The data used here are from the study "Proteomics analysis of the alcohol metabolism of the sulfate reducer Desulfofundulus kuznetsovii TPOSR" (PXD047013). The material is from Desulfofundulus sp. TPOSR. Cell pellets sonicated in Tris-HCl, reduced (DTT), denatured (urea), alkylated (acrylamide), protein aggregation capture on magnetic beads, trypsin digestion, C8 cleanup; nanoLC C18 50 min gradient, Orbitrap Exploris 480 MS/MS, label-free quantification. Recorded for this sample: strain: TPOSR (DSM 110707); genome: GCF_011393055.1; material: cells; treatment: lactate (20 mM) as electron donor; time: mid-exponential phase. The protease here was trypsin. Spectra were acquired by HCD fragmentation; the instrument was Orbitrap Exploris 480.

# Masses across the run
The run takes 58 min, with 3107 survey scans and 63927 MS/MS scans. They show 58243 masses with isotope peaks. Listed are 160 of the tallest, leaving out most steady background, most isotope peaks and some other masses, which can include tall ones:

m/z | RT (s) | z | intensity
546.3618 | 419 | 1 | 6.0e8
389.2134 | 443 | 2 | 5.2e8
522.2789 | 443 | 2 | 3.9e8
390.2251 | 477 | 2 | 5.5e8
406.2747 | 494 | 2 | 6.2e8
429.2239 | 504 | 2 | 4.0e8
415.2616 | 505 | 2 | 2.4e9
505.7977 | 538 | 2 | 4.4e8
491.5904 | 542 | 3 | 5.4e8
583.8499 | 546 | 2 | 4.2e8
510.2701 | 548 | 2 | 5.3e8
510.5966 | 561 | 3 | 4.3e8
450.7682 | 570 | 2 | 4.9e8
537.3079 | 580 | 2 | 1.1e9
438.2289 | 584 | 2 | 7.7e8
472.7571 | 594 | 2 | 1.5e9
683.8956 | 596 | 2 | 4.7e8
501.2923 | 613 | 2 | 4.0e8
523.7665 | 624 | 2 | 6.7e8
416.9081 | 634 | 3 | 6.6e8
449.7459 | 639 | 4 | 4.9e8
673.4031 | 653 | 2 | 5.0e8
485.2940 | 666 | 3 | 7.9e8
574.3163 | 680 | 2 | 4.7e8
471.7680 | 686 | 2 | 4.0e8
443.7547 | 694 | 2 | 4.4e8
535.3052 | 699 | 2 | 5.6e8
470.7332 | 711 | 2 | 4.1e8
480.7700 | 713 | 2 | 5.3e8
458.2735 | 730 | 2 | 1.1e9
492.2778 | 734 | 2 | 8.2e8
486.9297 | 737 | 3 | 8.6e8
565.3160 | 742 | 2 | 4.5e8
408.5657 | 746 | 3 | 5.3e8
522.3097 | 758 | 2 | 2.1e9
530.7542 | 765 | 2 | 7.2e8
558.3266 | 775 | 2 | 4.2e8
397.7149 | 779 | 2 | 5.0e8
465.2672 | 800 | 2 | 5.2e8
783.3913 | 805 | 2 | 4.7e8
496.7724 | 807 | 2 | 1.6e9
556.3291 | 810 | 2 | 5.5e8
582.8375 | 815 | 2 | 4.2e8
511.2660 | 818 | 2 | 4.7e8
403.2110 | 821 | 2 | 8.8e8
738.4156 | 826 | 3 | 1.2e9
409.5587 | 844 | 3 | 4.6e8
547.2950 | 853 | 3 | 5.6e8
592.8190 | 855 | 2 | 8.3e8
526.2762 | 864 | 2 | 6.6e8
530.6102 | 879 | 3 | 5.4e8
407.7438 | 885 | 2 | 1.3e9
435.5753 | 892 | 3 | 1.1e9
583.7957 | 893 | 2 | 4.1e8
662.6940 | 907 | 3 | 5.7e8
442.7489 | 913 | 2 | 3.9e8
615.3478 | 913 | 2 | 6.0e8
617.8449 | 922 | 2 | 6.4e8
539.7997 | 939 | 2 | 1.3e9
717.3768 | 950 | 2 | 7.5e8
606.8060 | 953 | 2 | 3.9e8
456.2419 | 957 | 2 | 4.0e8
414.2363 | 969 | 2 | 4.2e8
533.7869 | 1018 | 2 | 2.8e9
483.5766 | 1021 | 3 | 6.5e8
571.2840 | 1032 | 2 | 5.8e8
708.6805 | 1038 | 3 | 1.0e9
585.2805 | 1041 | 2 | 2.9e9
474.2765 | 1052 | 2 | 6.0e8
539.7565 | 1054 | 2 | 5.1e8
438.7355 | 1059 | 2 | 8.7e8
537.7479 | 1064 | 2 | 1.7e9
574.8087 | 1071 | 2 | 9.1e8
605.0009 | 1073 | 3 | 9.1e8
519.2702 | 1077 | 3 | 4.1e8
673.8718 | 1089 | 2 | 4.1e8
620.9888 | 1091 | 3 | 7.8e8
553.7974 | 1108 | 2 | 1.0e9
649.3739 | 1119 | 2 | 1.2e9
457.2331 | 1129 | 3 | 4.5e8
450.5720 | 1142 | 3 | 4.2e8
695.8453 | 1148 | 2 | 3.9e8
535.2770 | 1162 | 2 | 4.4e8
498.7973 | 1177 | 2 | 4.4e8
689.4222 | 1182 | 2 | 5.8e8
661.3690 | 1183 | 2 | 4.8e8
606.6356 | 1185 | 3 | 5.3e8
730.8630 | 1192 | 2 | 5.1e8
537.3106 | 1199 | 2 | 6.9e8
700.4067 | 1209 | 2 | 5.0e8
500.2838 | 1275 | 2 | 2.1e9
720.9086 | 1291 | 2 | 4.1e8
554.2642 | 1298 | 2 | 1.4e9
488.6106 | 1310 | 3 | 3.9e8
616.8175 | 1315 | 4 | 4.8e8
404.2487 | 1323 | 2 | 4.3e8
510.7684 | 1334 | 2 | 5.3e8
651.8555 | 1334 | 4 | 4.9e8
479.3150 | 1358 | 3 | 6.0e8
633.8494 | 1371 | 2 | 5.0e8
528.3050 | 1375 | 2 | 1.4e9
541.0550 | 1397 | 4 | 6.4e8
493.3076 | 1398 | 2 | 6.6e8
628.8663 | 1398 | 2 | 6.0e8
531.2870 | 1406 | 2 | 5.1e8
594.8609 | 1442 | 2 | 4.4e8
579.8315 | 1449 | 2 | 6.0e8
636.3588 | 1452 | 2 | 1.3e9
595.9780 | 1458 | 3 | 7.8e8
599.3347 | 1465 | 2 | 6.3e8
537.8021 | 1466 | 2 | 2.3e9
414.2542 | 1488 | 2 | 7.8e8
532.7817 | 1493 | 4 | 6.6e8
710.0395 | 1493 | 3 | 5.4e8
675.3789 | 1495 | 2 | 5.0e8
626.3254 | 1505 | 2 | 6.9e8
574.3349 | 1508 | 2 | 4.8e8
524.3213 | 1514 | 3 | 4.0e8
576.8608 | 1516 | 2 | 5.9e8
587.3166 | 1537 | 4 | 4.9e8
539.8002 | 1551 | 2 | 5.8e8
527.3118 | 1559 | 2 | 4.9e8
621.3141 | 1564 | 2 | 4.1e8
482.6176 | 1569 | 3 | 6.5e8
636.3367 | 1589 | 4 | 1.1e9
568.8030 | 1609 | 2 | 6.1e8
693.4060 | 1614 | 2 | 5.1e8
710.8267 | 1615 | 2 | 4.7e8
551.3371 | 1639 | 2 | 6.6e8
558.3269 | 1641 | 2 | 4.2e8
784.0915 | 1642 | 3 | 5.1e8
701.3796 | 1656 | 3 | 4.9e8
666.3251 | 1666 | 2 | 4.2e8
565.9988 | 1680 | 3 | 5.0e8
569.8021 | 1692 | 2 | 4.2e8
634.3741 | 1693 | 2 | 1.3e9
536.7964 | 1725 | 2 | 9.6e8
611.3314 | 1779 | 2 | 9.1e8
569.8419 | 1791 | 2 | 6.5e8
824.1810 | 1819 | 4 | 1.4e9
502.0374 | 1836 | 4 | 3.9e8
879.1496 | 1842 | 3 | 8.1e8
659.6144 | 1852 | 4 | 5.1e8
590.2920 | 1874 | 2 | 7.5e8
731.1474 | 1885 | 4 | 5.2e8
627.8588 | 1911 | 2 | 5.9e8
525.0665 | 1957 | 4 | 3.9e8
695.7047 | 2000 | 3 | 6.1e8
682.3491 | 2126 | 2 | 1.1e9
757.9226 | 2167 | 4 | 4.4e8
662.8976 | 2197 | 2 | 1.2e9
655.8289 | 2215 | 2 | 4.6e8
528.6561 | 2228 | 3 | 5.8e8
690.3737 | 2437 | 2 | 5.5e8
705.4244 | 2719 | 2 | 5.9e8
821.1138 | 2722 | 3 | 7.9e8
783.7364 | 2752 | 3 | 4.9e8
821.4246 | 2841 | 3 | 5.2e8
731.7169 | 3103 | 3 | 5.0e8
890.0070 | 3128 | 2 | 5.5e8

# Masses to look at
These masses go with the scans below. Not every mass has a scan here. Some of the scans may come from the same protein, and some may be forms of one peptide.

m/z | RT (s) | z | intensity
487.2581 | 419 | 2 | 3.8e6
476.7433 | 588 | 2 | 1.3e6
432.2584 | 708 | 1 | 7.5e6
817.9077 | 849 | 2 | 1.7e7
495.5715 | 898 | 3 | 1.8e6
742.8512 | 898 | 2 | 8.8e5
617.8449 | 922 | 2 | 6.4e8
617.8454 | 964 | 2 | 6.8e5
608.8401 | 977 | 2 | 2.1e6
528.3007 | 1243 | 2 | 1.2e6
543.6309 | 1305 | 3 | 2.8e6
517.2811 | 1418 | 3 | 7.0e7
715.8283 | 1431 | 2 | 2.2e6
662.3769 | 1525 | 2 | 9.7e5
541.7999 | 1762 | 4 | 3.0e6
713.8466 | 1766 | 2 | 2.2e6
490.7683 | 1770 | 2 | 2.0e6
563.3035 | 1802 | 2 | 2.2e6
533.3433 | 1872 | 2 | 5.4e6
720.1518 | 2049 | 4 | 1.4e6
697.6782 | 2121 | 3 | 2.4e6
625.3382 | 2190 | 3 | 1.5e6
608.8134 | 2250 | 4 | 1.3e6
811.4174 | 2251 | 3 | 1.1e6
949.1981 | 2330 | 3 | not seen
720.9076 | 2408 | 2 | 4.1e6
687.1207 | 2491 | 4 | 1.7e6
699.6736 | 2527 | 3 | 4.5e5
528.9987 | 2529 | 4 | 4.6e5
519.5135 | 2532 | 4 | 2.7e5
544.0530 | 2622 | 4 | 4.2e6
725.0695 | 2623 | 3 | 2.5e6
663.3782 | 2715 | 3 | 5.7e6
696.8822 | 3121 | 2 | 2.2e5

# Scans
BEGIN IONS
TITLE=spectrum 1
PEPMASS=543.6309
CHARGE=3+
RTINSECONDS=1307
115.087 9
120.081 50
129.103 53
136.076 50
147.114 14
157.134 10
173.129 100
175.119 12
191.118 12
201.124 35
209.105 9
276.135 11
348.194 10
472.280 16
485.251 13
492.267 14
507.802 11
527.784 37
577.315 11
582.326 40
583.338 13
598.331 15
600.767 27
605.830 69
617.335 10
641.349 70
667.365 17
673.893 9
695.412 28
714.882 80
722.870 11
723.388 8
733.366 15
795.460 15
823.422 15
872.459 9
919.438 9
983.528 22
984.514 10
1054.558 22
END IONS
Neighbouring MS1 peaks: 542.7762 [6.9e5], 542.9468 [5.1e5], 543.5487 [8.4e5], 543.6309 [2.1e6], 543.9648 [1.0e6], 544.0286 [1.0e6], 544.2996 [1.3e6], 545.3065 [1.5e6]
Marked peaks:
175.12 y1 +R
667.37 y5
795.46 y6 +K
983.53 y8 +GM
492.27 y8++
1054.56 y9 +A
527.78 y9++
577.32 y10++ +V
605.83 y11++ +G
641.35 y12++ +A
714.88 y13++ +F
201.12 b2 +SL
348.19 b3 +F
173.13 a2
276.14 FAG internal
120.08 immonium F
First choice: SLFAGVAGMKNHQIR
Estimated confidence: 99%
From: Flagellar hook protein FlgE (GFC01_03940, A0A6N7IN65, Desulfofundulus thermobenzoicus)

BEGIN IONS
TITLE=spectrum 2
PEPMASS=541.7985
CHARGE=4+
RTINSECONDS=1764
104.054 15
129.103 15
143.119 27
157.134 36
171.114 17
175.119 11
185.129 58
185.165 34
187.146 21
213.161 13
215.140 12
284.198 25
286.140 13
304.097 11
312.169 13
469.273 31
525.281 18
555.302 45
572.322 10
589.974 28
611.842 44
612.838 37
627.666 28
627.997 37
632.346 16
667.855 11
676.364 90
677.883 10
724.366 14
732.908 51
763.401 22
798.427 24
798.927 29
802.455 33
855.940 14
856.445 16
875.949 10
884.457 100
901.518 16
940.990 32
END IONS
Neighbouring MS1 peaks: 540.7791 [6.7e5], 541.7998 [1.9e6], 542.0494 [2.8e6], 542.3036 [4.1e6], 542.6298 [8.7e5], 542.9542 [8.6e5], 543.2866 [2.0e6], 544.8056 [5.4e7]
Marked peaks: none
First choice: unassigned

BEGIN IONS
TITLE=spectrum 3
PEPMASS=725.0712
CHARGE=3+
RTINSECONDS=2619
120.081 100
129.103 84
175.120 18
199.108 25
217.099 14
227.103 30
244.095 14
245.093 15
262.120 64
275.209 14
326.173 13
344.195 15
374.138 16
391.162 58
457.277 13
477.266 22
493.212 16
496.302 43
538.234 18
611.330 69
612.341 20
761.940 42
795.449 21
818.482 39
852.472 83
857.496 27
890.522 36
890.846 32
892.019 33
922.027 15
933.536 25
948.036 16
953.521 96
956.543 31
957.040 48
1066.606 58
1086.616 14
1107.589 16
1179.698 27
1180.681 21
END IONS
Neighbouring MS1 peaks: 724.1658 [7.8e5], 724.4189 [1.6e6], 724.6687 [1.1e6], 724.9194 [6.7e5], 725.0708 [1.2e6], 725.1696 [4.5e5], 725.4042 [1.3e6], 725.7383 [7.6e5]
Marked peaks:
175.12 y1 +R
496.30 y4 +ALH
611.33 y5 +D
795.45 y7 +AL
852.47 y8 +G
953.52 y9 +T
477.27 y9++
1066.61 y10 +L
1179.70 y11 +L
761.94 y14++ +TNK
818.48 y15++ +I
892.02 y16++ +F
956.54 y17++ +E
262.12 b2 +FN
391.16 b3 +E
538.23 b4 +F
1107.59 b9
948.04 y17-NH3++
245.09 b2-NH3
374.14 b3-NH3
244.10 NE internal
344.20 TNK internal
457.28 ITNK internal
120.08 immonium F
957.04 y17++ M+1
First choice: FNEFITNKLLTGALDALHR
Estimated confidence: 90%
From: 6,7-dimethyl-8-ribityllumazine synthase (ribH, A0A1M6KFX8, Desulfofundulus thermosubterraneus)

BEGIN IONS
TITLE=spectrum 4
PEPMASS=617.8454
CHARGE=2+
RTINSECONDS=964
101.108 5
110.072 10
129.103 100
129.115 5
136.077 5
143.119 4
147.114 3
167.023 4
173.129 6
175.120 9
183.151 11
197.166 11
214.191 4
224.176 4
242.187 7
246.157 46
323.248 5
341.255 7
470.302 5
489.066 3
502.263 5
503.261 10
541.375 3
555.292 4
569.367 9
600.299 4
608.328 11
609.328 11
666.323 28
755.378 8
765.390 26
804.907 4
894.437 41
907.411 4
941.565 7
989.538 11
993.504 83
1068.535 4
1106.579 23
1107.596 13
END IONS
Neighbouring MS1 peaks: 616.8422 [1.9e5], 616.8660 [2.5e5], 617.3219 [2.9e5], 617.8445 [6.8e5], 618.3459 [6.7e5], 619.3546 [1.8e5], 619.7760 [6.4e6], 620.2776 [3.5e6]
Marked peaks:
175.12 y1 +R
894.44 y7
993.50 y8 +V
1106.58 y9 +I
242.19 b2 +KI
341.26 b3 +V
224.18 b2-H2O
323.25 b3-H2O
101.11 a1
214.19 a2
609.33 precursor-NH3++
129.12 immonium R
First choice: KIVFESNLER
Estimated confidence: 70%
Close rivals: KIVEFSNLER [5%]
From: Uncharacterized protein (GFC01_17595, A0A6N7IWN7, Desulfofundulus thermobenzoicus), if the peptide is right

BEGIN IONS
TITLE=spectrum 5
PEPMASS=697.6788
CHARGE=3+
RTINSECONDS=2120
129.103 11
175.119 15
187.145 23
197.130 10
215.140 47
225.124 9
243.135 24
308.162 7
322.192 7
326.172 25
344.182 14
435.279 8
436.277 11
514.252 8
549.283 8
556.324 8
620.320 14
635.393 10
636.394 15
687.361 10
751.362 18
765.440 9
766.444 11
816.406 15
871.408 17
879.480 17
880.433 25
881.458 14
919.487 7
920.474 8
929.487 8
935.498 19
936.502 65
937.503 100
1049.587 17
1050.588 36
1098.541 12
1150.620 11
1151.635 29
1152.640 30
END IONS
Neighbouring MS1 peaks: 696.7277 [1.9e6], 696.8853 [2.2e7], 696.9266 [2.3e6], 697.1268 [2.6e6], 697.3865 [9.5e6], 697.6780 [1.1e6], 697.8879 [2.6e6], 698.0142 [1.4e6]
Marked peaks:
175.12 y1 +R
549.28 y4 +NLM[+15.9949]
620.32 y5 +A
751.36 y6 +M
871.41 b9
514.25 b11++ +VG
1098.54 b12 +A
556.32 y5-CH4SO
687.36 y6-CH4SO
816.41 y7-CH4SO
929.49 y8-CH4SO
First choice: AGNKGWDAAVGAIEMANLM[+15.9949]R
Estimated confidence: 90%
From: 6,7-dimethyl-8-ribityllumazine synthase (ribH, A0A1M6KFX8, Desulfofundulus thermosubterraneus)

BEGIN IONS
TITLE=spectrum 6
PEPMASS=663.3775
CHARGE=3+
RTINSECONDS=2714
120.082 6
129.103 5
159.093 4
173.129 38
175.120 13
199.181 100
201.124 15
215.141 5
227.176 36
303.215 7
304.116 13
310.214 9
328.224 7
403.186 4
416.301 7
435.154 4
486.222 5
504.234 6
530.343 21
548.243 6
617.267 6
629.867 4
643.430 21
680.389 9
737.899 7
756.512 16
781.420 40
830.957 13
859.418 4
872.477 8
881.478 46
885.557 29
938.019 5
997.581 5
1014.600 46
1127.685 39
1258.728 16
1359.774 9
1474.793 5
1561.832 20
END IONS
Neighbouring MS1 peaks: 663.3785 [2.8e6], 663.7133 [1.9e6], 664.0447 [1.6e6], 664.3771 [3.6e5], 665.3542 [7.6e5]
Marked peaks: none
First choice: unknown

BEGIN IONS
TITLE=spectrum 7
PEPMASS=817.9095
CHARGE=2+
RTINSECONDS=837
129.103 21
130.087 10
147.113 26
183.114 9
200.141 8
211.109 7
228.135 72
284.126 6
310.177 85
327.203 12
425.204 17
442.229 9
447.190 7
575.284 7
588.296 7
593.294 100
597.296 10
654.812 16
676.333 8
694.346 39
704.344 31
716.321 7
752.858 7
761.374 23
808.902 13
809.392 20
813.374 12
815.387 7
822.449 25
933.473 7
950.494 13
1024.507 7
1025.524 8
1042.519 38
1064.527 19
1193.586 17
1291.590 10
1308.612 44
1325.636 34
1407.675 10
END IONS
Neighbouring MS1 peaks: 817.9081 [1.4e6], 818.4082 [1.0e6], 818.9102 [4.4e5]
Marked peaks:
147.11 y1 +K
310.18 y2 +Y
425.20 y3 +D
593.29 y5 +PA
694.35 y6 +T
950.49 y8 +QK
1193.59 y10 +EN
597.30 y10++
1308.61 y11 +D
654.81 y11++
1407.68 y12 +V
704.34 y12++
228.14 b2 +LN
327.20 b3 +V
442.23 b4 +D
813.37 b7 +ENQ
1042.52 b9 +KT
1325.64 b12 +PAD
129.10 y1-H2O
130.09 y1-NH3
575.28 y5-H2O
676.33 y6-H2O
933.47 y8-NH3
588.30 y10-H2O++
1291.59 y11-NH3
752.86 y13-NH3++
211.11 b2-NH3
1024.51 b9-H2O
200.14 a2
808.90 precursor-H2O++
809.39 precursor-NH3++
284.13 PAD internal
447.19 PADY internal
First choice: LNVDENQKTPADYK
Estimated confidence: 99%
From: Thioredoxin (SAMN02745219_02295, A0A1M6IDZ2, Desulfofundulus thermosubterraneus)

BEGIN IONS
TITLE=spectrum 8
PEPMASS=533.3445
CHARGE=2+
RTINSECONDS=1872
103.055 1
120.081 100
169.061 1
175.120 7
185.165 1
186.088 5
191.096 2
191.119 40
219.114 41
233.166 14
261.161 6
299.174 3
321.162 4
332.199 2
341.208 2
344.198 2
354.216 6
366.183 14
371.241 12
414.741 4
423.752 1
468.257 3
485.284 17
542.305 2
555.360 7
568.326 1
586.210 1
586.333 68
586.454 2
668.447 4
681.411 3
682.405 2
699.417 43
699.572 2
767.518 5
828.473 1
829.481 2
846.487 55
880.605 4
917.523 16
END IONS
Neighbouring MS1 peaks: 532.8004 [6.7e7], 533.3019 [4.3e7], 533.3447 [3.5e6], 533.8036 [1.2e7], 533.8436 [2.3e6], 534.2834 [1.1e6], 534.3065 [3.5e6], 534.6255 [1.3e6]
Marked peaks:
175.12 y1 +R
555.36 y5
668.45 y6 +L
767.52 y7 +V
880.61 y8 +I
186.09 b2 +GQ
299.17 b3 +I
169.06 b2-NH3
First choice: GQIVLPVALR
Estimated confidence: 90%
From: AbrB/MazE/SpoVT family DNA-binding domain-containing protein (GFC01_06555, A0A6N7IPU2, Desulfofundulus thermobenzoicus)
Probable co-eluting peptide: FAFLTNPVR/2 at m/z 532.80, with b2 219.11, b3 366.18, y3 371.24, y4 485.28, y5 586.33, y6 699.42, y7 846.49, y8 917.52

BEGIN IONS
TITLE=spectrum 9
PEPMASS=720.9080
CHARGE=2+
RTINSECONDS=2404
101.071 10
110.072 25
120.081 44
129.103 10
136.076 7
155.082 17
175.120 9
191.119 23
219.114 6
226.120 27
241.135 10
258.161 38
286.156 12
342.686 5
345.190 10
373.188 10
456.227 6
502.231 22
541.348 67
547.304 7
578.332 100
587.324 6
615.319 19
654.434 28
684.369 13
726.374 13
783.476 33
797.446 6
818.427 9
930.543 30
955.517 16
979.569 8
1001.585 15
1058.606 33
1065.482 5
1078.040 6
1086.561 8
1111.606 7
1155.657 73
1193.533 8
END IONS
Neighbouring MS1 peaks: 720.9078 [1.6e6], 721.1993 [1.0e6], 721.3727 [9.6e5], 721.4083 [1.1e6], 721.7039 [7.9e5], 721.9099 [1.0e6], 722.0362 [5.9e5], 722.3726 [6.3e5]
Marked peaks:
175.12 y1 +R
541.35 y5
654.43 y6 +I
783.48 y7 +E
930.54 y8 +F
1001.59 y9 +A
1058.61 y10 +G
1155.66 y11 +P
578.33 y11++
286.16 b2 +WV
258.16 a2
155.08 PG internal
191.12 AF-CO internal
219.11 AF internal
226.12 PGA internal
373.19 PGAF internal
502.23 PGAFE internal
615.32 PGAFEI internal
120.08 immonium F
First choice: WVPGAFEIPVVAR
Estimated confidence: 99%
From: 6,7-dimethyl-8-ribityllumazine synthase (ribH, A0A1M6KFX8, Desulfofundulus thermosubterraneus)

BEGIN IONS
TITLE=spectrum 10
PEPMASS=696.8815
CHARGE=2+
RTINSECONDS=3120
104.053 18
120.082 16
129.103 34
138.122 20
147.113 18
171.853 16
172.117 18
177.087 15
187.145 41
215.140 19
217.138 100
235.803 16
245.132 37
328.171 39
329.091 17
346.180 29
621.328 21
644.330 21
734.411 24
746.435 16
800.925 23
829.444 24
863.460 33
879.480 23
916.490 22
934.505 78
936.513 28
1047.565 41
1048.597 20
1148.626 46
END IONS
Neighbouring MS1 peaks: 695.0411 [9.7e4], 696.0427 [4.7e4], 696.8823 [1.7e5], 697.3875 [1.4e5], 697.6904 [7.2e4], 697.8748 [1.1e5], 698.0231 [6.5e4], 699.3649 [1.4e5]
Marked peaks:
147.11 y1 +K
621.33 y5
734.41 y6 +I
863.46 y7 +E
934.51 y8 +A
1047.57 y9 +L
1148.63 y10 +T
245.13 b2 +ML
346.18 b3 +T
129.10 y1-H2O
916.49 y8-H2O
328.17 b3-H2O
217.14 a2
187.15 LT-CO internal
215.14 LT internal
104.05 immonium M
First choice: MLTLAEIMETIK
Estimated confidence: 99%
From: UPF0210 protein SAMN02745219_00114 (SAMN02745219_00114, A0A1M6AEU4, Desulfofundulus thermosubterraneus)

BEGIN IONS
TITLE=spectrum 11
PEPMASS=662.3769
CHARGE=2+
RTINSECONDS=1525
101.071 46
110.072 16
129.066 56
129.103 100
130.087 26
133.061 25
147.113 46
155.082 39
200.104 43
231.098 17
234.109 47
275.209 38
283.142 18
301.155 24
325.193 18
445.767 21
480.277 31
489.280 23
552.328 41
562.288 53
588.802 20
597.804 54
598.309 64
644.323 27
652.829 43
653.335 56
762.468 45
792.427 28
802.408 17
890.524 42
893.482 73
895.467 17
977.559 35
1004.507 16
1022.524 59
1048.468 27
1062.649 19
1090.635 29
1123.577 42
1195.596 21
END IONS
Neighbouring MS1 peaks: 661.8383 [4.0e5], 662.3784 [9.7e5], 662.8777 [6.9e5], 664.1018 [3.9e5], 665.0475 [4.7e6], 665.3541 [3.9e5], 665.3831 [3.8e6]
Marked peaks:
133.06 y1 +N
234.11 y2 +T
562.29 y5 +QSL
552.33 b6
325.19 b7++ +P
762.47 b8 +I
890.52 b9 +Q
445.77 b9++
977.56 b10 +S
489.28 b10++
1090.64 b11 +L
480.28 b10-H2O++
1062.65 a11
101.07 immonium Q
First choice: GGRIPAPIQSLTN
Estimated confidence: 99%
From: UPF0210 protein SAMN02745219_00114 (SAMN02745219_00114, A0A1M6AEU4, Desulfofundulus thermosubterraneus)

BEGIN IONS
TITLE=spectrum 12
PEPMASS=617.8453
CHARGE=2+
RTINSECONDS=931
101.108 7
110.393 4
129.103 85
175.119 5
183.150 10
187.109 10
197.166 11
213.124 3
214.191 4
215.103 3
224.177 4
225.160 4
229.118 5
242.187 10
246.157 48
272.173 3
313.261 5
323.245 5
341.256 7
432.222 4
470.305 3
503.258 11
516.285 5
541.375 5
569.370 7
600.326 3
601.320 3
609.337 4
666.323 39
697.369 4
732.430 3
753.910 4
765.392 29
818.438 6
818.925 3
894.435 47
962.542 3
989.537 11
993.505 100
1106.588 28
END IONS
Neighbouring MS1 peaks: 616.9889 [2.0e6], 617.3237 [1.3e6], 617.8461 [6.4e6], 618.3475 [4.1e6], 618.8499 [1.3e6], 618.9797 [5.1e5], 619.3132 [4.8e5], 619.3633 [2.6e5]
Marked peaks:
175.12 y1 +R
894.44 y7
993.51 y8 +V
1106.59 y9 +I
242.19 b2 +KI
341.26 b3 +V
818.44 b7
224.18 b2-H2O
225.16 b2-NH3
323.25 b3-H2O
101.11 a1
214.19 a2
313.26 a3
609.34 precursor-NH3++
First choice: KIVFESNLER
Estimated confidence: 80%
Close rivals: KIVEFSNLER [10%]
From: Uncharacterized protein (GFC01_17595, A0A6N7IWN7, Desulfofundulus thermobenzoicus), if the peptide is right

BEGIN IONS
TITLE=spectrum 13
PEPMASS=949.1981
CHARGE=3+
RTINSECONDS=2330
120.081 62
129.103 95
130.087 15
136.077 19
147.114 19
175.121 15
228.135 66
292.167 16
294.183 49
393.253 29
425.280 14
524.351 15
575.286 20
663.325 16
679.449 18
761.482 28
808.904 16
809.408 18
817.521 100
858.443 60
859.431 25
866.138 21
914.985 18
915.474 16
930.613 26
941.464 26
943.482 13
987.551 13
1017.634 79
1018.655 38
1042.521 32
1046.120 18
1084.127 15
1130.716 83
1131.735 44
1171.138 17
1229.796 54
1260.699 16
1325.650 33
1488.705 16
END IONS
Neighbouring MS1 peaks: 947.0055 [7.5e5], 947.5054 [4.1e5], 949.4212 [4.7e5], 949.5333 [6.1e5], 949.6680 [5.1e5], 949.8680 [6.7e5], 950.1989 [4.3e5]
Relative to scan 7, the neutral mass is about 1210.77 Da heavier. Shared peaks include that scan's b2, b9, b12 and y1.
Marked peaks:
147.11 y1 +K
294.18 y2 +F
393.25 y3 +V
817.52 y7
930.61 y8 +I
1017.63 y9 +S
1130.72 y10 +I
1229.80 y11 +V
679.45 y12++ +K
228.14 b2 +LN
941.46 b8
1042.52 b9 +T
1325.65 b12 +PAD
663.33 b12++
1488.71 b13 +Y
808.90 b14++ +K
858.44 b15++ +V
914.99 b16++ +I
129.10 y1-H2O
130.09 y1-NH3
292.17 YK internal
425.28 IPTL internal
524.35 PTLIV internal
575.29 PADYK internal
120.08 immonium F
136.08 immonium Y
809.41 b14++ M+1
First choice: LNVDENQKTPADYKVISIPTLIVFK
Estimated confidence: 99%
From: Thioredoxin (SAMN02745219_02295, A0A1M6IDZ2, Desulfofundulus thermosubterraneus)

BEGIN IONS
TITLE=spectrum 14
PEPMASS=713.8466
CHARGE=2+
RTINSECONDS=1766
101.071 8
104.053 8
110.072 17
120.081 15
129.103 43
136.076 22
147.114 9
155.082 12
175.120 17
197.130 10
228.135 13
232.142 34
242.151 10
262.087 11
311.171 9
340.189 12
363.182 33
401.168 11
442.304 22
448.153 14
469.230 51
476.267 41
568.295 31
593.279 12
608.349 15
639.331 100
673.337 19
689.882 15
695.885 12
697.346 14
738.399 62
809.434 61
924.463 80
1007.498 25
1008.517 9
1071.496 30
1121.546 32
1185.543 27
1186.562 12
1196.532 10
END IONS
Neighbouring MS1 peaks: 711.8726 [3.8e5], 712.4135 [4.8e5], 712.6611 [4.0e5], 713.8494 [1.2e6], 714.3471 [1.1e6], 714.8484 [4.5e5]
Marked peaks:
175.12 y1 +R
232.14 y2 +G
363.18 y3 +M
476.27 y4 +L
639.33 y5 +Y
738.40 y6 +V
809.43 y7 +A
924.46 y8 +D
1071.50 y9 +M[+15.9949]
1185.54 y10 +N
593.28 y10++
242.15 b3 +AGI
1007.50 y9-CH4SO
1121.55 y10-CH4SO
101.07 a2
228.14 IN internal
262.09 NM[+15.9949] internal
448.15 NM[+15.9949]DA internal
104.05 immonium M
136.08 immonium Y
First choice: AGINM[+15.9949]DAVYLMGR
Estimated confidence: 99%
From: UPF0210 protein SAMN02745219_00114 (SAMN02745219_00114, A0A1M6AEU4, Desulfofundulus thermosubterraneus)

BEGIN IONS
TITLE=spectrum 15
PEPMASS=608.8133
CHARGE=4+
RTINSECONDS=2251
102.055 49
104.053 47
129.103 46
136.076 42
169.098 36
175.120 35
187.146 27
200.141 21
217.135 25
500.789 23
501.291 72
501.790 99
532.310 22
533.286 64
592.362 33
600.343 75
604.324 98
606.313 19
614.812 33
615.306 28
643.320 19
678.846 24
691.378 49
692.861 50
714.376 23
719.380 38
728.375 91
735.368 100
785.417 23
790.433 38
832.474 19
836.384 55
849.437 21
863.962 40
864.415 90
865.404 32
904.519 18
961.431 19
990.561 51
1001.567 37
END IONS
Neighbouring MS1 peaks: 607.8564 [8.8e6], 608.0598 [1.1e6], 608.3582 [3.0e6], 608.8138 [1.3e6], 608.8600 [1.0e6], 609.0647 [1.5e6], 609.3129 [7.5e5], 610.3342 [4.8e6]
Marked peaks:
175.12 y1 +R
533.29 y4 +NLM
604.32 y5 +A
735.37 y6 +M
864.42 y7 +E
785.42 b9
614.81 b13++
692.86 b15++ +VG
728.38 b16++ +A
849.44 b18++ +IE
102.06 immonium E
104.05 immonium M
First choice: AGTKAGNKGWDAAVGAIEMANLMR
Estimated confidence: 90%
From: 6,7-dimethyl-8-ribityllumazine synthase (ribH, A0A1M6KFX8, Desulfofundulus thermosubterraneus)

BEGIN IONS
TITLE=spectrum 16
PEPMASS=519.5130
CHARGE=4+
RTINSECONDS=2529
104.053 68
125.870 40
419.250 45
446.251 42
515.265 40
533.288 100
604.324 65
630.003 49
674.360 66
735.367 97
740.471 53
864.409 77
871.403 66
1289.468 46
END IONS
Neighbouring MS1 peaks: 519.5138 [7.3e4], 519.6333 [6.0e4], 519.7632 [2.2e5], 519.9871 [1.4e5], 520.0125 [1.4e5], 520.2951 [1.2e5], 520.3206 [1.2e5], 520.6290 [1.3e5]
Compared with scan 5, the neutral mass is about 15.99 Da lighter. Recurring here: scan 5's b9. Shifted by that mass: that scan's y4 to 533.29, y5 to 604.32, y6 to 735.37.
Marked peaks:
419.25 y3 +LMR
533.29 y4 +N
604.32 y5 +A
735.37 y6 +M
864.41 y7 +E
871.40 b9
104.05 immonium M
First choice: AGNKGWDAAVGAIEMANLMR
Estimated confidence: 90%
From: 6,7-dimethyl-8-ribityllumazine synthase (ribH, A0A1M6KFX8, Desulfofundulus thermosubterraneus)

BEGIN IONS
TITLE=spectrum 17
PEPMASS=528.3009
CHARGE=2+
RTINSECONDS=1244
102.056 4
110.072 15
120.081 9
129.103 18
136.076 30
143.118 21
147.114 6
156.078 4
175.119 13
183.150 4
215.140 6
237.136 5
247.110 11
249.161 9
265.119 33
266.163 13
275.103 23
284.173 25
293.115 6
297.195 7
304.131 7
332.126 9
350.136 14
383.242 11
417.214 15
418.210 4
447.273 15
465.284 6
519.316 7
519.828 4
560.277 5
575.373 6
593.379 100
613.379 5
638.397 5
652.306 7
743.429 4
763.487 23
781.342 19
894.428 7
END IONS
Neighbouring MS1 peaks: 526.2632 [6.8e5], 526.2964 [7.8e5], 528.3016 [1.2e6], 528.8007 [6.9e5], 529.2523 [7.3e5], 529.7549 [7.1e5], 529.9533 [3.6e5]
Marked peaks:
147.11 y1 +K
284.17 y2 +H
383.24 y3 +V
593.38 y5 +PI
297.20 y5++
763.49 y7 +GI
293.12 b2 +EY
350.14 b3 +G
560.28 b5 +IP
129.10 y1-H2O
266.16 y2-H2O
275.10 b2-H2O
332.13 b3-H2O
102.06 a1
265.12 a2
237.14 VH internal
447.27 PIVH internal
110.07 immonium H
136.08 immonium Y
First choice: EYGIPIVHK
Estimated confidence: 99%
From: UPF0210 protein SAMN02745219_00114 (SAMN02745219_00114, A0A1M6AEU4, Desulfofundulus thermosubterraneus)

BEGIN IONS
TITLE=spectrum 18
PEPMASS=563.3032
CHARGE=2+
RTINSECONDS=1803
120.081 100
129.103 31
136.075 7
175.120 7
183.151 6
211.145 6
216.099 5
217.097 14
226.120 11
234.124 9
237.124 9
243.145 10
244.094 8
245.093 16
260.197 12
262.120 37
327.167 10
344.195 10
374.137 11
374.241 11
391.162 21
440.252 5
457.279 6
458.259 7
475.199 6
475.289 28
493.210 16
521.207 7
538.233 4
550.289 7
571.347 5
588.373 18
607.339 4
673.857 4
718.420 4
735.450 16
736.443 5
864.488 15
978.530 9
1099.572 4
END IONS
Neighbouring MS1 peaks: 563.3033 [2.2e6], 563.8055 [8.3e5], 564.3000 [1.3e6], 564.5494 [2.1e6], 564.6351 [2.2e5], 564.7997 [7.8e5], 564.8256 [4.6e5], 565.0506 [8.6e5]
Relative to scan 3, this peptide measures about 1047.60 Da lighter. Shared peaks include that scan's b2, b3 and b4.
Marked peaks:
260.20 y2 +KL
374.24 y3 +N
475.29 y4 +T
588.37 y5 +I
735.45 y6 +F
864.49 y7 +E
978.53 y8 +N
262.12 b2 +FN
391.16 b3 +E
538.23 b4 +F
457.28 y4-H2O
458.26 y4-NH3
571.35 y5-NH3
718.42 y6-NH3
245.09 b2-NH3
374.14 b3-NH3
521.21 b4-NH3
234.12 a2
216.10 TN internal
243.15 NK internal
244.09 NE internal
344.20 TNK internal
120.08 immonium F
First choice: FNEFITNKL
Estimated confidence: 99%
From: 6,7-dimethyl-8-ribityllumazine synthase (ribH, A0A1M6KFX8, Desulfofundulus thermosubterraneus)

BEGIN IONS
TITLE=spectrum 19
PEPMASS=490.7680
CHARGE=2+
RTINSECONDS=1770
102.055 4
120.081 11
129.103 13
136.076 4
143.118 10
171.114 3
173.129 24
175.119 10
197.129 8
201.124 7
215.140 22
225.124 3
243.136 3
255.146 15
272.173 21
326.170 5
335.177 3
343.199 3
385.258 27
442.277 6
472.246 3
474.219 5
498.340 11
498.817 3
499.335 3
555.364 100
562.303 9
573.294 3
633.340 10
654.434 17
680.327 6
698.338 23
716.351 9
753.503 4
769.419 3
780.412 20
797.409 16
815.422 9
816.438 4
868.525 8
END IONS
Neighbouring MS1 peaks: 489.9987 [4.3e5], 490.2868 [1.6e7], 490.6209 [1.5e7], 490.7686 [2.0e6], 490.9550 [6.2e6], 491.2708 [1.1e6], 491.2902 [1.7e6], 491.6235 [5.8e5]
Marked peaks:
335.18 y3 +GMK
562.30 y6 +GVA
633.34 y7 +A
780.41 y8 +F
201.12 b2 +SL
129.10 y1-H2O
173.13 a2
120.08 immonium F
First choice: SLFAGVAGMK
Estimated confidence: 90%
From: Flagellar hook protein FlgE (GFC01_03940, A0A6N7IN65, Desulfofundulus thermobenzoicus)
Probable co-eluting peptide: ELTEKDVVGILPR/3 at m/z 490.29, with y1 175.12, b2 243.14, y2 272.17, y3 385.26, y4 498.34, y5 555.36, y6 654.43, b6 716.35, y7 753.50, b7 815.42, y8 868.53

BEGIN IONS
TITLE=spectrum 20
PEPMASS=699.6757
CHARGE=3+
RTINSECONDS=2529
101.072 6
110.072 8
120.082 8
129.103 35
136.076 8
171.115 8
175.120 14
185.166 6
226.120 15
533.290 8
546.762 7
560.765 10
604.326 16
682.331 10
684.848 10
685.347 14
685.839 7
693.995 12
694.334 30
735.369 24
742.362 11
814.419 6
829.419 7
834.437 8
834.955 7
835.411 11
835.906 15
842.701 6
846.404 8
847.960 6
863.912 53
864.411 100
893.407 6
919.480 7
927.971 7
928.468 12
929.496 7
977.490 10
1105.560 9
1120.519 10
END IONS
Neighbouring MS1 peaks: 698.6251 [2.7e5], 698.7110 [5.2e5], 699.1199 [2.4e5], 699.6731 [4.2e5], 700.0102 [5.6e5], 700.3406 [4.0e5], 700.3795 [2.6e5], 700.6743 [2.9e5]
Marked peaks:
175.12 y1 +R
533.29 y4 +NLM
604.33 y5 +A
735.37 y6 +M
864.41 y7 +E
977.49 y8 +I
1105.56 y10 +GA
742.36 y14++
835.41 y15++ +W
863.91 y16++ +G
927.97 y17++ +K
893.41 b9
1120.52 b12 +VGA
560.77 b12++
846.40 y7-H2O
101.07 a2
694.00 precursor-NH3+++
171.12 AV internal
694.33 precursor-NH3+++ M+1
835.91 y15++ M+1
928.47 y17++ M+1
First choice: AGNKGWDAAVGAIEMANLMR, carrying a sodium ion in place of a proton (+21.982 Da) at an undetermined site
Estimated confidence: 40%
From: 6,7-dimethyl-8-ribityllumazine synthase (ribH, A0A1M6KFX8, Desulfofundulus thermosubterraneus), if the peptide is right

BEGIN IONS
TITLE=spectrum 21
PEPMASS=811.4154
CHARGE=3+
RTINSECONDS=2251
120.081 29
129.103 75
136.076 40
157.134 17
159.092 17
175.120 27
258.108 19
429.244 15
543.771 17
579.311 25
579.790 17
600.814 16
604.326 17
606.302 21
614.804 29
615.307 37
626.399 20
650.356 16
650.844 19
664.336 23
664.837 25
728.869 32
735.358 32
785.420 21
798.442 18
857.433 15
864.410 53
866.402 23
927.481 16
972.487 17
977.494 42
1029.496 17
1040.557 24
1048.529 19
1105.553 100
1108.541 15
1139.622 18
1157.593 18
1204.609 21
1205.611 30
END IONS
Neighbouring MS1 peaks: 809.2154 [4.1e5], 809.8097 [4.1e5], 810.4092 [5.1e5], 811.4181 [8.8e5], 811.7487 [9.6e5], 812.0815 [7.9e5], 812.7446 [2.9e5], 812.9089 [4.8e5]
Same neutral mass as scan 15, in a different charge state and at about the same time. Shared peaks include scan 15's b9, b13++, y1, y5, y6 and y7.
Marked peaks:
175.12 y1 +R
604.33 y5
735.36 y6 +M
864.41 y7 +E
977.49 y8 +I
1048.53 y9 +A
1105.55 y10 +G
1204.61 y11 +V
429.24 b5
785.42 b9
543.77 b11++ +WD
1157.59 b12 +A
614.80 b13++ +A
664.34 b14++ +V
664.84 y13-H2O++
1029.50 y20-NH3++
606.30 b13-NH3++
258.11 DAA internal
159.09 immonium W
615.31 b13++ M+1
1205.61 y11 M+1
First choice: AGTKAGNKGWDAAVGAIEMANLMR
Estimated confidence: 99%
From: 6,7-dimethyl-8-ribityllumazine synthase (ribH, A0A1M6KFX8, Desulfofundulus thermosubterraneus)

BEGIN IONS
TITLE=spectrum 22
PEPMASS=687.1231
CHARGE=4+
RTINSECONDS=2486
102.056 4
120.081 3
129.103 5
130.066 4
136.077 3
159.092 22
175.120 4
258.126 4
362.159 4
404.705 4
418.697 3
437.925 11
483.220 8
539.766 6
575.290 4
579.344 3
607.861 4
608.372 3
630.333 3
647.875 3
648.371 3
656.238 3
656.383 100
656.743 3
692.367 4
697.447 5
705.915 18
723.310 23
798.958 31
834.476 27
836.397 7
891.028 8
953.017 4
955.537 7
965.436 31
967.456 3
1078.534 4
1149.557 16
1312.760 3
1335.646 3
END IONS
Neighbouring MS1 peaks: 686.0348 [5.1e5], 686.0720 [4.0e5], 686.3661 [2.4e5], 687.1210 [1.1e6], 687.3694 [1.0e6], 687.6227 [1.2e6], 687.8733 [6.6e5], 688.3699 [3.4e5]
Marked peaks:
175.12 y1 +R
697.45 y6
579.34 y10++
607.86 y11++ +G
656.38 y12++ +P
437.93 y12+++
705.92 y13++ +V
798.96 y14++ +W
834.48 y15++ +A
891.03 y16++ +I
955.54 y17++ +E
723.31 b7
362.16 b7++
836.40 b8 +I
418.70 b8++
965.44 b9 +E
483.22 b9++
1078.53 b10 +I
539.77 b10++
1149.56 b11 +A
575.29 b11++
1335.65 b12 +W
647.88 y12-NH3++
258.13 AW internal
102.06 immonium E
120.08 immonium F
159.09 immonium W
648.37 y12-NH3++ M+1
First choice: HGVADQDIEIAWVPGAFEIPVVARR
Estimated confidence: 90%
From: 6,7-dimethyl-8-ribityllumazine synthase (ribH, A0A1M6KFX8, Desulfofundulus thermosubterraneus)

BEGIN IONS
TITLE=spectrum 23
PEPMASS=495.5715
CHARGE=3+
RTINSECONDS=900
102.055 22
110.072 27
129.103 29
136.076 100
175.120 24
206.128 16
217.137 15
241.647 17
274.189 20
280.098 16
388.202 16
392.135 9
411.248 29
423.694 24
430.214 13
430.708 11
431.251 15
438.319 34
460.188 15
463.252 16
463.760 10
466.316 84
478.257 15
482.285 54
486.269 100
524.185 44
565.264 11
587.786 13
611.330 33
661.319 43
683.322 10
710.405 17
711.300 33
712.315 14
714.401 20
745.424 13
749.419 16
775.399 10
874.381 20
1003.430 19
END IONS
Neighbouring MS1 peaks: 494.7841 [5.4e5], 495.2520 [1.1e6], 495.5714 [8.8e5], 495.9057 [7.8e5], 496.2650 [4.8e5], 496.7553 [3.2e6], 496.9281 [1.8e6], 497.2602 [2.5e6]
Marked peaks:
175.12 y1 +R
274.19 y2 +V
411.25 y3 +H
206.13 y3++
482.29 y4 +A
241.65 y4++
611.33 y5 +E
587.79 y9++
661.32 y10++ +F
874.38 b6
102.06 immonium E
110.07 immonium H
136.08 immonium Y
First choice: YFRDEYEAHVR
Estimated confidence: 99%
From: NADH-quinone oxidoreductase subunit F (SAMN02745219_02957, A0A1M6KRM0, Desulfofundulus thermosubterraneus)

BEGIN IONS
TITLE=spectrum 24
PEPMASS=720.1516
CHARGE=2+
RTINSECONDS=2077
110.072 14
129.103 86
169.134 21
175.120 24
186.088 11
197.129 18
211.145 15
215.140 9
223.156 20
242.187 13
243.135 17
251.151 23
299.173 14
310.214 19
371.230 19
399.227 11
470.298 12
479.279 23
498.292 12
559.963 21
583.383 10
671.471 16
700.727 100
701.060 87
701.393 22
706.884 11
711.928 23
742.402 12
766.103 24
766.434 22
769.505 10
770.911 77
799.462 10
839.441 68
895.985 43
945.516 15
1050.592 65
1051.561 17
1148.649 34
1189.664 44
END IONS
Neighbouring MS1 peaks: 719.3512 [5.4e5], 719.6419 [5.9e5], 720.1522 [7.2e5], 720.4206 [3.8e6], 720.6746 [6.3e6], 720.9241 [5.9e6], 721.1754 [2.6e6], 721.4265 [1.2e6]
Marked peaks: none
First choice: unknown

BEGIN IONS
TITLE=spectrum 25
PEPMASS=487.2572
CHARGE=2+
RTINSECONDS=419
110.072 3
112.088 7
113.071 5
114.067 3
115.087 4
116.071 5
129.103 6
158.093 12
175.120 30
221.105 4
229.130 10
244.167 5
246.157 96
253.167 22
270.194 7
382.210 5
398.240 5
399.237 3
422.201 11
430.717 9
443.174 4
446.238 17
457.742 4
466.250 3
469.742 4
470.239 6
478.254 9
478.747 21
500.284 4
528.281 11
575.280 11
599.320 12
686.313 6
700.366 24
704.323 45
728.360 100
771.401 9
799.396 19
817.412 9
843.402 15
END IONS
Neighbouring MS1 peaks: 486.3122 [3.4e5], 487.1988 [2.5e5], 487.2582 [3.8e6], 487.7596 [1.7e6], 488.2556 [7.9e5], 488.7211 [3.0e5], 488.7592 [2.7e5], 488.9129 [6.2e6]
Marked peaks:
175.12 y1 +R
246.16 y2 +A
446.24 y4 +AE
575.28 y5 +E
704.32 y6 +E
430.72 y7++ +R
270.19 b2 +LR
399.24 b3 +E
528.28 b4 +E
599.32 b5 +A
728.36 b6 +E
799.40 b7 +A
158.09 y1-NH3
229.13 y2-NH3
686.31 y6-H2O
843.40 y7-NH3
422.20 y7-NH3++
253.17 b2-NH3
382.21 b3-NH3
500.28 a4
700.37 a6
771.40 a7
478.25 precursor-H2O++
478.75 precursor-NH3++
112.09 immonium R-NH3
First choice: LREEAEAR
Estimated confidence: 99%
From: Uncharacterized protein (SAMN02745219_00712, A0A1M6CP59, Desulfofundulus thermosubterraneus)

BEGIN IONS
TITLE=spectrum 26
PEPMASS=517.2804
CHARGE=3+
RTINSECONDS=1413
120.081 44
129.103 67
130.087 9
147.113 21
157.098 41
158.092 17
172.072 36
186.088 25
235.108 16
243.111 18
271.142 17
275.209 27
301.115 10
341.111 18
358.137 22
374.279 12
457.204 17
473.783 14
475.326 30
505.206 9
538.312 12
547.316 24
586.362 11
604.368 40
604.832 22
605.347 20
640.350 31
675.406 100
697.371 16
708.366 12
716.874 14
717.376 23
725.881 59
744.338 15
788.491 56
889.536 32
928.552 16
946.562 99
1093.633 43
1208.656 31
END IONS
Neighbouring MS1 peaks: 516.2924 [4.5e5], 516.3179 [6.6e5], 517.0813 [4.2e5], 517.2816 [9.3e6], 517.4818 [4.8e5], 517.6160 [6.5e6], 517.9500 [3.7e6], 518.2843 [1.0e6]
Marked peaks:
147.11 y1 +K
275.21 y2 +K
374.28 y3 +V
475.33 y4 +T
604.37 y5 +E
675.41 y6 +A
788.49 y7 +L
889.54 y8 +T
946.56 y9 +G
473.78 y9++
1093.63 y10 +F
547.32 y10++
1208.66 y11 +D
604.83 y11++
640.35 y12++ +A
697.37 y13++ +N
725.88 y14++ +G
157.10 b2 +VG
271.14 b3 +N
457.20 b5 +AD
130.09 y1-NH3
586.36 y5-H2O
928.55 y9-H2O
538.31 y10-H2O++
716.87 y14-H2O++
717.38 y14-NH3++
744.34 b8-H2O
129.10 a2
158.09 NA-CO internal
172.07 GN internal
186.09 NA internal
243.11 GNA internal
301.12 NAD internal
358.14 GNAD internal
120.08 immonium F
First choice: VGNADFGTLAETVKK
Estimated confidence: 99%
From: UPF0210 protein SAMN02745219_00114 (SAMN02745219_00114, A0A1M6AEU4, Desulfofundulus thermosubterraneus)

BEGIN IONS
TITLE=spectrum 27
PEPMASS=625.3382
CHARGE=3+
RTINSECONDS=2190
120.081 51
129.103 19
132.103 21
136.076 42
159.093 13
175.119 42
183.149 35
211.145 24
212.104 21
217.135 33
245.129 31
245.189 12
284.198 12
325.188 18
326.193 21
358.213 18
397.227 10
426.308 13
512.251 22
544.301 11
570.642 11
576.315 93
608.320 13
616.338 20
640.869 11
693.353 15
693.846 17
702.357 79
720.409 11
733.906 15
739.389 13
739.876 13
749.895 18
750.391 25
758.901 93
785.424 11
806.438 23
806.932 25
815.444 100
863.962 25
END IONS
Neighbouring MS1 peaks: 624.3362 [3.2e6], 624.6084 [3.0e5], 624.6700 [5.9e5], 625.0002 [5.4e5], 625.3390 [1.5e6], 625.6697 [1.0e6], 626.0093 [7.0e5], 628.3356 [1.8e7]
Marked peaks:
175.12 y1 +R
616.34 y9++
702.36 y11++ +GD
758.90 y12++ +L
815.44 y13++ +L
863.96 y14++ +P
576.32 y14+++
245.13 b2 +FP
358.21 b3 +L
693.35 y11-H2O++
693.85 y11-NH3++
749.90 y12-H2O++
750.39 y12-NH3++
806.44 y13-H2O++
806.93 y13-NH3++
217.14 a2
183.15 PL-CO internal
211.15 PL internal
284.20 LLG internal
120.08 immonium F
First choice: FPLLGDEEMRELLRR
Estimated confidence: 90%
From: RNA polymerase sigma factor (SAMN02745219_01978, A0A1M6HDQ1, Desulfofundulus thermosubterraneus)

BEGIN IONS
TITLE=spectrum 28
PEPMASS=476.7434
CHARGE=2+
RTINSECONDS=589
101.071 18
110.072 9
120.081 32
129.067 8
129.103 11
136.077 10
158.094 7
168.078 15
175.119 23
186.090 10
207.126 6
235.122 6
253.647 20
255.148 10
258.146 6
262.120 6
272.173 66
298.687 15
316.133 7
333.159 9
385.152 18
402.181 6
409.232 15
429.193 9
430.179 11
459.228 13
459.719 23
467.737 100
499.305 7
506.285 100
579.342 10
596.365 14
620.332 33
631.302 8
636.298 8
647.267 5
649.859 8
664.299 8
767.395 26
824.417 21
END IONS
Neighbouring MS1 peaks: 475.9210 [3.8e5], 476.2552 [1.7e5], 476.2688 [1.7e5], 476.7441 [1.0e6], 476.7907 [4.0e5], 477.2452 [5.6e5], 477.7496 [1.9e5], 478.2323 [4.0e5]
Marked peaks:
175.12 y1 +R
272.17 y2 +P
409.23 y3 +H
506.29 y4 +P
253.65 y4++
620.33 y5 +N
767.40 y6 +F
824.42 y7 +G
186.09 b2 +QG
333.16 b3 +F
255.15 y2-NH3
168.08 b2-H2O
316.13 b3-NH3
429.19 b4-H2O
430.18 b4-NH3
101.07 a1
158.09 a2
467.74 precursor-H2O++
207.13 PH-CO internal
235.12 PH internal
262.12 FN internal
110.07 immonium H
120.08 immonium F
First choice: QGFNPHPR
Estimated confidence: 99%
From: Radical SAM-linked protein (SAMN02745219_01482, A0A1M6FIU3, Desulfofundulus thermosubterraneus)

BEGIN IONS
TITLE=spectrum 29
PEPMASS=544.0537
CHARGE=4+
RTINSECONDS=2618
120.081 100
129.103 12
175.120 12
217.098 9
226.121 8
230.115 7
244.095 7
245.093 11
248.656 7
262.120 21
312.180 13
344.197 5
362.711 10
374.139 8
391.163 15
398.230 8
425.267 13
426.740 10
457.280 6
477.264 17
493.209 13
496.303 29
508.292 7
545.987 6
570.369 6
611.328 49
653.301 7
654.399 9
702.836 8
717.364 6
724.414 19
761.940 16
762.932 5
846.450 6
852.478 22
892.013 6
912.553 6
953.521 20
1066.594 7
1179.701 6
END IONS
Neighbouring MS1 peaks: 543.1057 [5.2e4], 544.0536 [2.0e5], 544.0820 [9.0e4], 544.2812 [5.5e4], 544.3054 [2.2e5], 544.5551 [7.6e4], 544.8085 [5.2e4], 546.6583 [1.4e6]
Same neutral mass as scan 3, in a different charge state and at about the same time. Recurring here: that scan's y5, y8, y9, y9++, y10, y11, y14++ and y16++.
Marked peaks:
175.12 y1 +R
312.18 y2 +H
425.27 y3 +L
496.30 y4 +A
248.66 y4++
611.33 y5 +D
724.41 y6 +L
362.71 y6++
398.23 y7++ +A
852.48 y8 +G
426.74 y8++
953.52 y9 +T
477.26 y9++
1066.59 y10 +L
1179.70 y11 +L
654.40 y12++ +K
761.94 y14++ +TN
508.29 y14+++
545.99 y15+++ +I
892.01 y16++ +F
262.12 b2 +FN
391.16 b3 +E
245.09 b2-NH3
374.14 b3-NH3
230.12 TGA internal
244.10 NE internal
344.20 TNK internal
457.28 ITNK internal
120.08 immonium F
First choice: FNEFITNKLLTGALDALHR
Estimated confidence: 99%
From: 6,7-dimethyl-8-ribityllumazine synthase (ribH, A0A1M6KFX8, Desulfofundulus thermosubterraneus)

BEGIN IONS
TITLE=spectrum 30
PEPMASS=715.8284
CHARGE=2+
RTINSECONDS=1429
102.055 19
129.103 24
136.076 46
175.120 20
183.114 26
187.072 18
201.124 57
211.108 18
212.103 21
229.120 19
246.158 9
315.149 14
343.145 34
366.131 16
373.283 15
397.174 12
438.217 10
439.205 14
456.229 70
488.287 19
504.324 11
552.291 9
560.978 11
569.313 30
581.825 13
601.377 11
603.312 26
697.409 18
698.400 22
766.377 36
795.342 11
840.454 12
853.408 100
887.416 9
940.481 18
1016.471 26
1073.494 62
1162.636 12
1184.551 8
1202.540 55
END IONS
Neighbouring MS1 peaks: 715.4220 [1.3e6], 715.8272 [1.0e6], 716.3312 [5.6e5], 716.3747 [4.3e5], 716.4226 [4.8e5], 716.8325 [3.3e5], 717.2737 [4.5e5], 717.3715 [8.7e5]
Marked peaks:
175.12 y1 +R
246.16 y2 +A
488.29 y4 +EI
603.31 y5 +D
766.38 y6 +Y
853.41 y7 +S
1016.47 y8 +Y
1073.49 y9 +G
1202.54 y10 +E
229.12 b2 +EV
211.11 b2-H2O
397.17 b4-H2O
102.06 a1
201.12 a2
187.07 EG internal
366.13 SYD internal
136.08 immonium Y
First choice: EVEGYSYDEIAR
Estimated confidence: 99%
From: RNA polymerase sigma factor (SAMN02745219_02080, A0A1M6HQI1, Desulfofundulus thermosubterraneus)

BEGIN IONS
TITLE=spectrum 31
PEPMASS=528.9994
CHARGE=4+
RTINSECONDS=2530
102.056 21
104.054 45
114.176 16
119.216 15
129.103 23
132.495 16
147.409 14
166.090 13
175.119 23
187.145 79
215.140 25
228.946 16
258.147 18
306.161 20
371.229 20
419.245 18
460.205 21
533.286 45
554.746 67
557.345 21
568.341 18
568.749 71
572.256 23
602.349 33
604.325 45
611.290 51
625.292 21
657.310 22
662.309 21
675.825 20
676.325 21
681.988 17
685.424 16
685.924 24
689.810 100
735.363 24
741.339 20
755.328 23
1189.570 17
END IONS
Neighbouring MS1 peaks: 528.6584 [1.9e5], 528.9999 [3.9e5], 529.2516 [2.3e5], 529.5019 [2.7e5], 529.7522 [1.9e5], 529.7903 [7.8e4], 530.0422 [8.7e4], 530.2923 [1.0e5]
Marked peaks: none
First choice: not identified

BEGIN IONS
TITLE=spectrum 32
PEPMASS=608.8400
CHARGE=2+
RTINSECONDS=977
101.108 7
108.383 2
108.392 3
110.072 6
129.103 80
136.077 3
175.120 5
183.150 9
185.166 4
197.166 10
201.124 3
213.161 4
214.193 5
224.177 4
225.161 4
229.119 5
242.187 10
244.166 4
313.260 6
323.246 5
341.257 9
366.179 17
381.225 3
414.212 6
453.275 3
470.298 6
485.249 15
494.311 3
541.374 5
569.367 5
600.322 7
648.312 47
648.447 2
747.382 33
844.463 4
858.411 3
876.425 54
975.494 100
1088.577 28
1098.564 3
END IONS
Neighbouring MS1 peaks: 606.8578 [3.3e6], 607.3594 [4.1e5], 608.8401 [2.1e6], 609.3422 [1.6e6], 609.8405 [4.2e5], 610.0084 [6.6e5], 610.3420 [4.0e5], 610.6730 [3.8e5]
Marked peaks:
175.12 y1 +R
747.38 y6
876.43 y7 +E
975.49 y8 +V
1088.58 y9 +I
242.19 b2 +KI
341.26 b3 +V
470.30 b4 +E
858.41 y7-H2O
224.18 b2-H2O
225.16 b2-NH3
323.25 b3-H2O
453.28 b4-NH3
101.11 a1
214.19 a2
313.26 a3
185.17 IV-CO internal
201.12 VE-CO internal
213.16 IV internal
229.12 VE internal
First choice: KIVEFS[-18.0106]NLER
Estimated confidence: 35%
Close rivals: KIVFES[-18.0106]NLER [20%]; KIVFESNLE[-18.0106]R [15%]

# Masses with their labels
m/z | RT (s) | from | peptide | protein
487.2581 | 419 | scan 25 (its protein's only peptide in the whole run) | LREEAEAR | Uncharacterized protein (A0A1M6CP59) (rests on one peptide)
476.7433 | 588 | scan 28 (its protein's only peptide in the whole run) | QGFNPHPR | Radical SAM-linked protein (A0A1M6FIU3) (rests on one peptide)
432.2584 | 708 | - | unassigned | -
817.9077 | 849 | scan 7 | LNVDENQKTPADYK | Thioredoxin (A0A1M6IDZ2)
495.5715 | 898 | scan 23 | YFRDEYEAHVR | NADH-quinone oxidoreductase subunit F (A0A1M6KRM0)
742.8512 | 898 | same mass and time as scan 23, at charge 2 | YFRDEYEAHVR | NADH-quinone oxidoreductase subunit F (A0A1M6KRM0)
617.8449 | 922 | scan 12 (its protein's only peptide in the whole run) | KIVFESNLER (uncertain) | Uncharacterized protein (A0A6N7IWN7), if the peptide is right (rests on one peptide)
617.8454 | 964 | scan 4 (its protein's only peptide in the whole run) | KIVFESNLER (uncertain) | Uncharacterized protein (A0A6N7IWN7), if the peptide is right (rests on one peptide)
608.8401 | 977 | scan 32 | KIVEFS[-18.0106]NLER (only a guess) | -
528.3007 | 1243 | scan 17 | EYGIPIVHK | UPF0210 protein SAMN02745219_00114 (A0A1M6AEU4)
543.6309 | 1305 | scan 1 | SLFAGVAGMKNHQIR | Flagellar hook protein FlgE (A0A6N7IN65)
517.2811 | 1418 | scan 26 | VGNADFGTLAETVKK | UPF0210 protein SAMN02745219_00114 (A0A1M6AEU4)
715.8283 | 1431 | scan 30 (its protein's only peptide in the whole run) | EVEGYSYDEIAR | RNA polymerase sigma factor (A0A1M6HQI1) (rests on one peptide)
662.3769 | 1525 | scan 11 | GGRIPAPIQSLTN | UPF0210 protein SAMN02745219_00114 (A0A1M6AEU4)
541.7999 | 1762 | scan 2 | unassigned | -
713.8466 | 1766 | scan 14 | AGINM[+15.9949]DAVYLMGR | UPF0210 protein SAMN02745219_00114 (A0A1M6AEU4)
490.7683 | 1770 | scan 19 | SLFAGVAGMK | Flagellar hook protein FlgE (A0A6N7IN65)
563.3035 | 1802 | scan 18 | FNEFITNKL | ribH
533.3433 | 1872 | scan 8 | GQIVLPVALR | AbrB/MazE/SpoVT family DNA-binding domain-containing protein (A0A6N7IPU2)
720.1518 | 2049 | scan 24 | unassigned | -
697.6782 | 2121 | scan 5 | AGNKGWDAAVGAIEMANLM[+15.9949]R | ribH
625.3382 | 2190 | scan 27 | FPLLGDEEMRELLRR | RNA polymerase sigma factor (A0A1M6HDQ1)
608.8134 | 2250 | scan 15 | AGTKAGNKGWDAAVGAIEMANLMR | ribH
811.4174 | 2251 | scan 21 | AGTKAGNKGWDAAVGAIEMANLMR | ribH
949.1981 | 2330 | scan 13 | LNVDENQKTPADYKVISIPTLIVFK | Thioredoxin (A0A1M6IDZ2)
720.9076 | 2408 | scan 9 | WVPGAFEIPVVAR | ribH
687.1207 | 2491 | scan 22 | HGVADQDIEIAWVPGAFEIPVVARR | ribH
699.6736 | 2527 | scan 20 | AGNKGWDAAVGAIEMANLMR + a sodium ion in place of a proton (+21.982 Da) (site open) (only a guess) | ribH, if the peptide is right
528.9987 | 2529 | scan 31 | unassigned | -
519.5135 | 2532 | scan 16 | AGNKGWDAAVGAIEMANLMR | ribH
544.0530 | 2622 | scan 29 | FNEFITNKLLTGALDALHR | ribH
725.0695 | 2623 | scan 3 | FNEFITNKLLTGALDALHR | ribH
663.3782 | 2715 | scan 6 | unassigned | -
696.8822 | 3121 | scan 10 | MLTLAEIMETIK | UPF0210 protein SAMN02745219_00114 (A0A1M6AEU4)

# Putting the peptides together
- Scans 1 and 19: 2 peptides of Flagellar hook protein FlgE (GFC01_03940, A0A6N7IN65, Desulfofundulus thermobenzoicus). These scans cover residues 4-18 of its 414 residues.
- Scans 3, 5, 9, 15, 16, 18, 21, 22 and 29: 6 peptides of 6,7-dimethyl-8-ribityllumazine synthase (ribH, A0A1M6KFX8, Desulfofundulus thermosubterraneus). These scans cover residues 23-66 and 129-152 of its 155 residues. Scan 20 may belong here too.
- Scans 7 and 13: 2 peptides of Thioredoxin (SAMN02745219_02295, A0A1M6IDZ2, Desulfofundulus thermosubterraneus). These scans cover residues 79-103 of its 128 residues.
- Scans 10, 11, 14, 17 and 26: 5 peptides of UPF0210 protein SAMN02745219_00114 (SAMN02745219_00114, A0A1M6AEU4, Desulfofundulus thermosubterraneus). These scans cover residues 1-12, 66-74, 155-167, 231-245 and 440-452 of its 452 residues.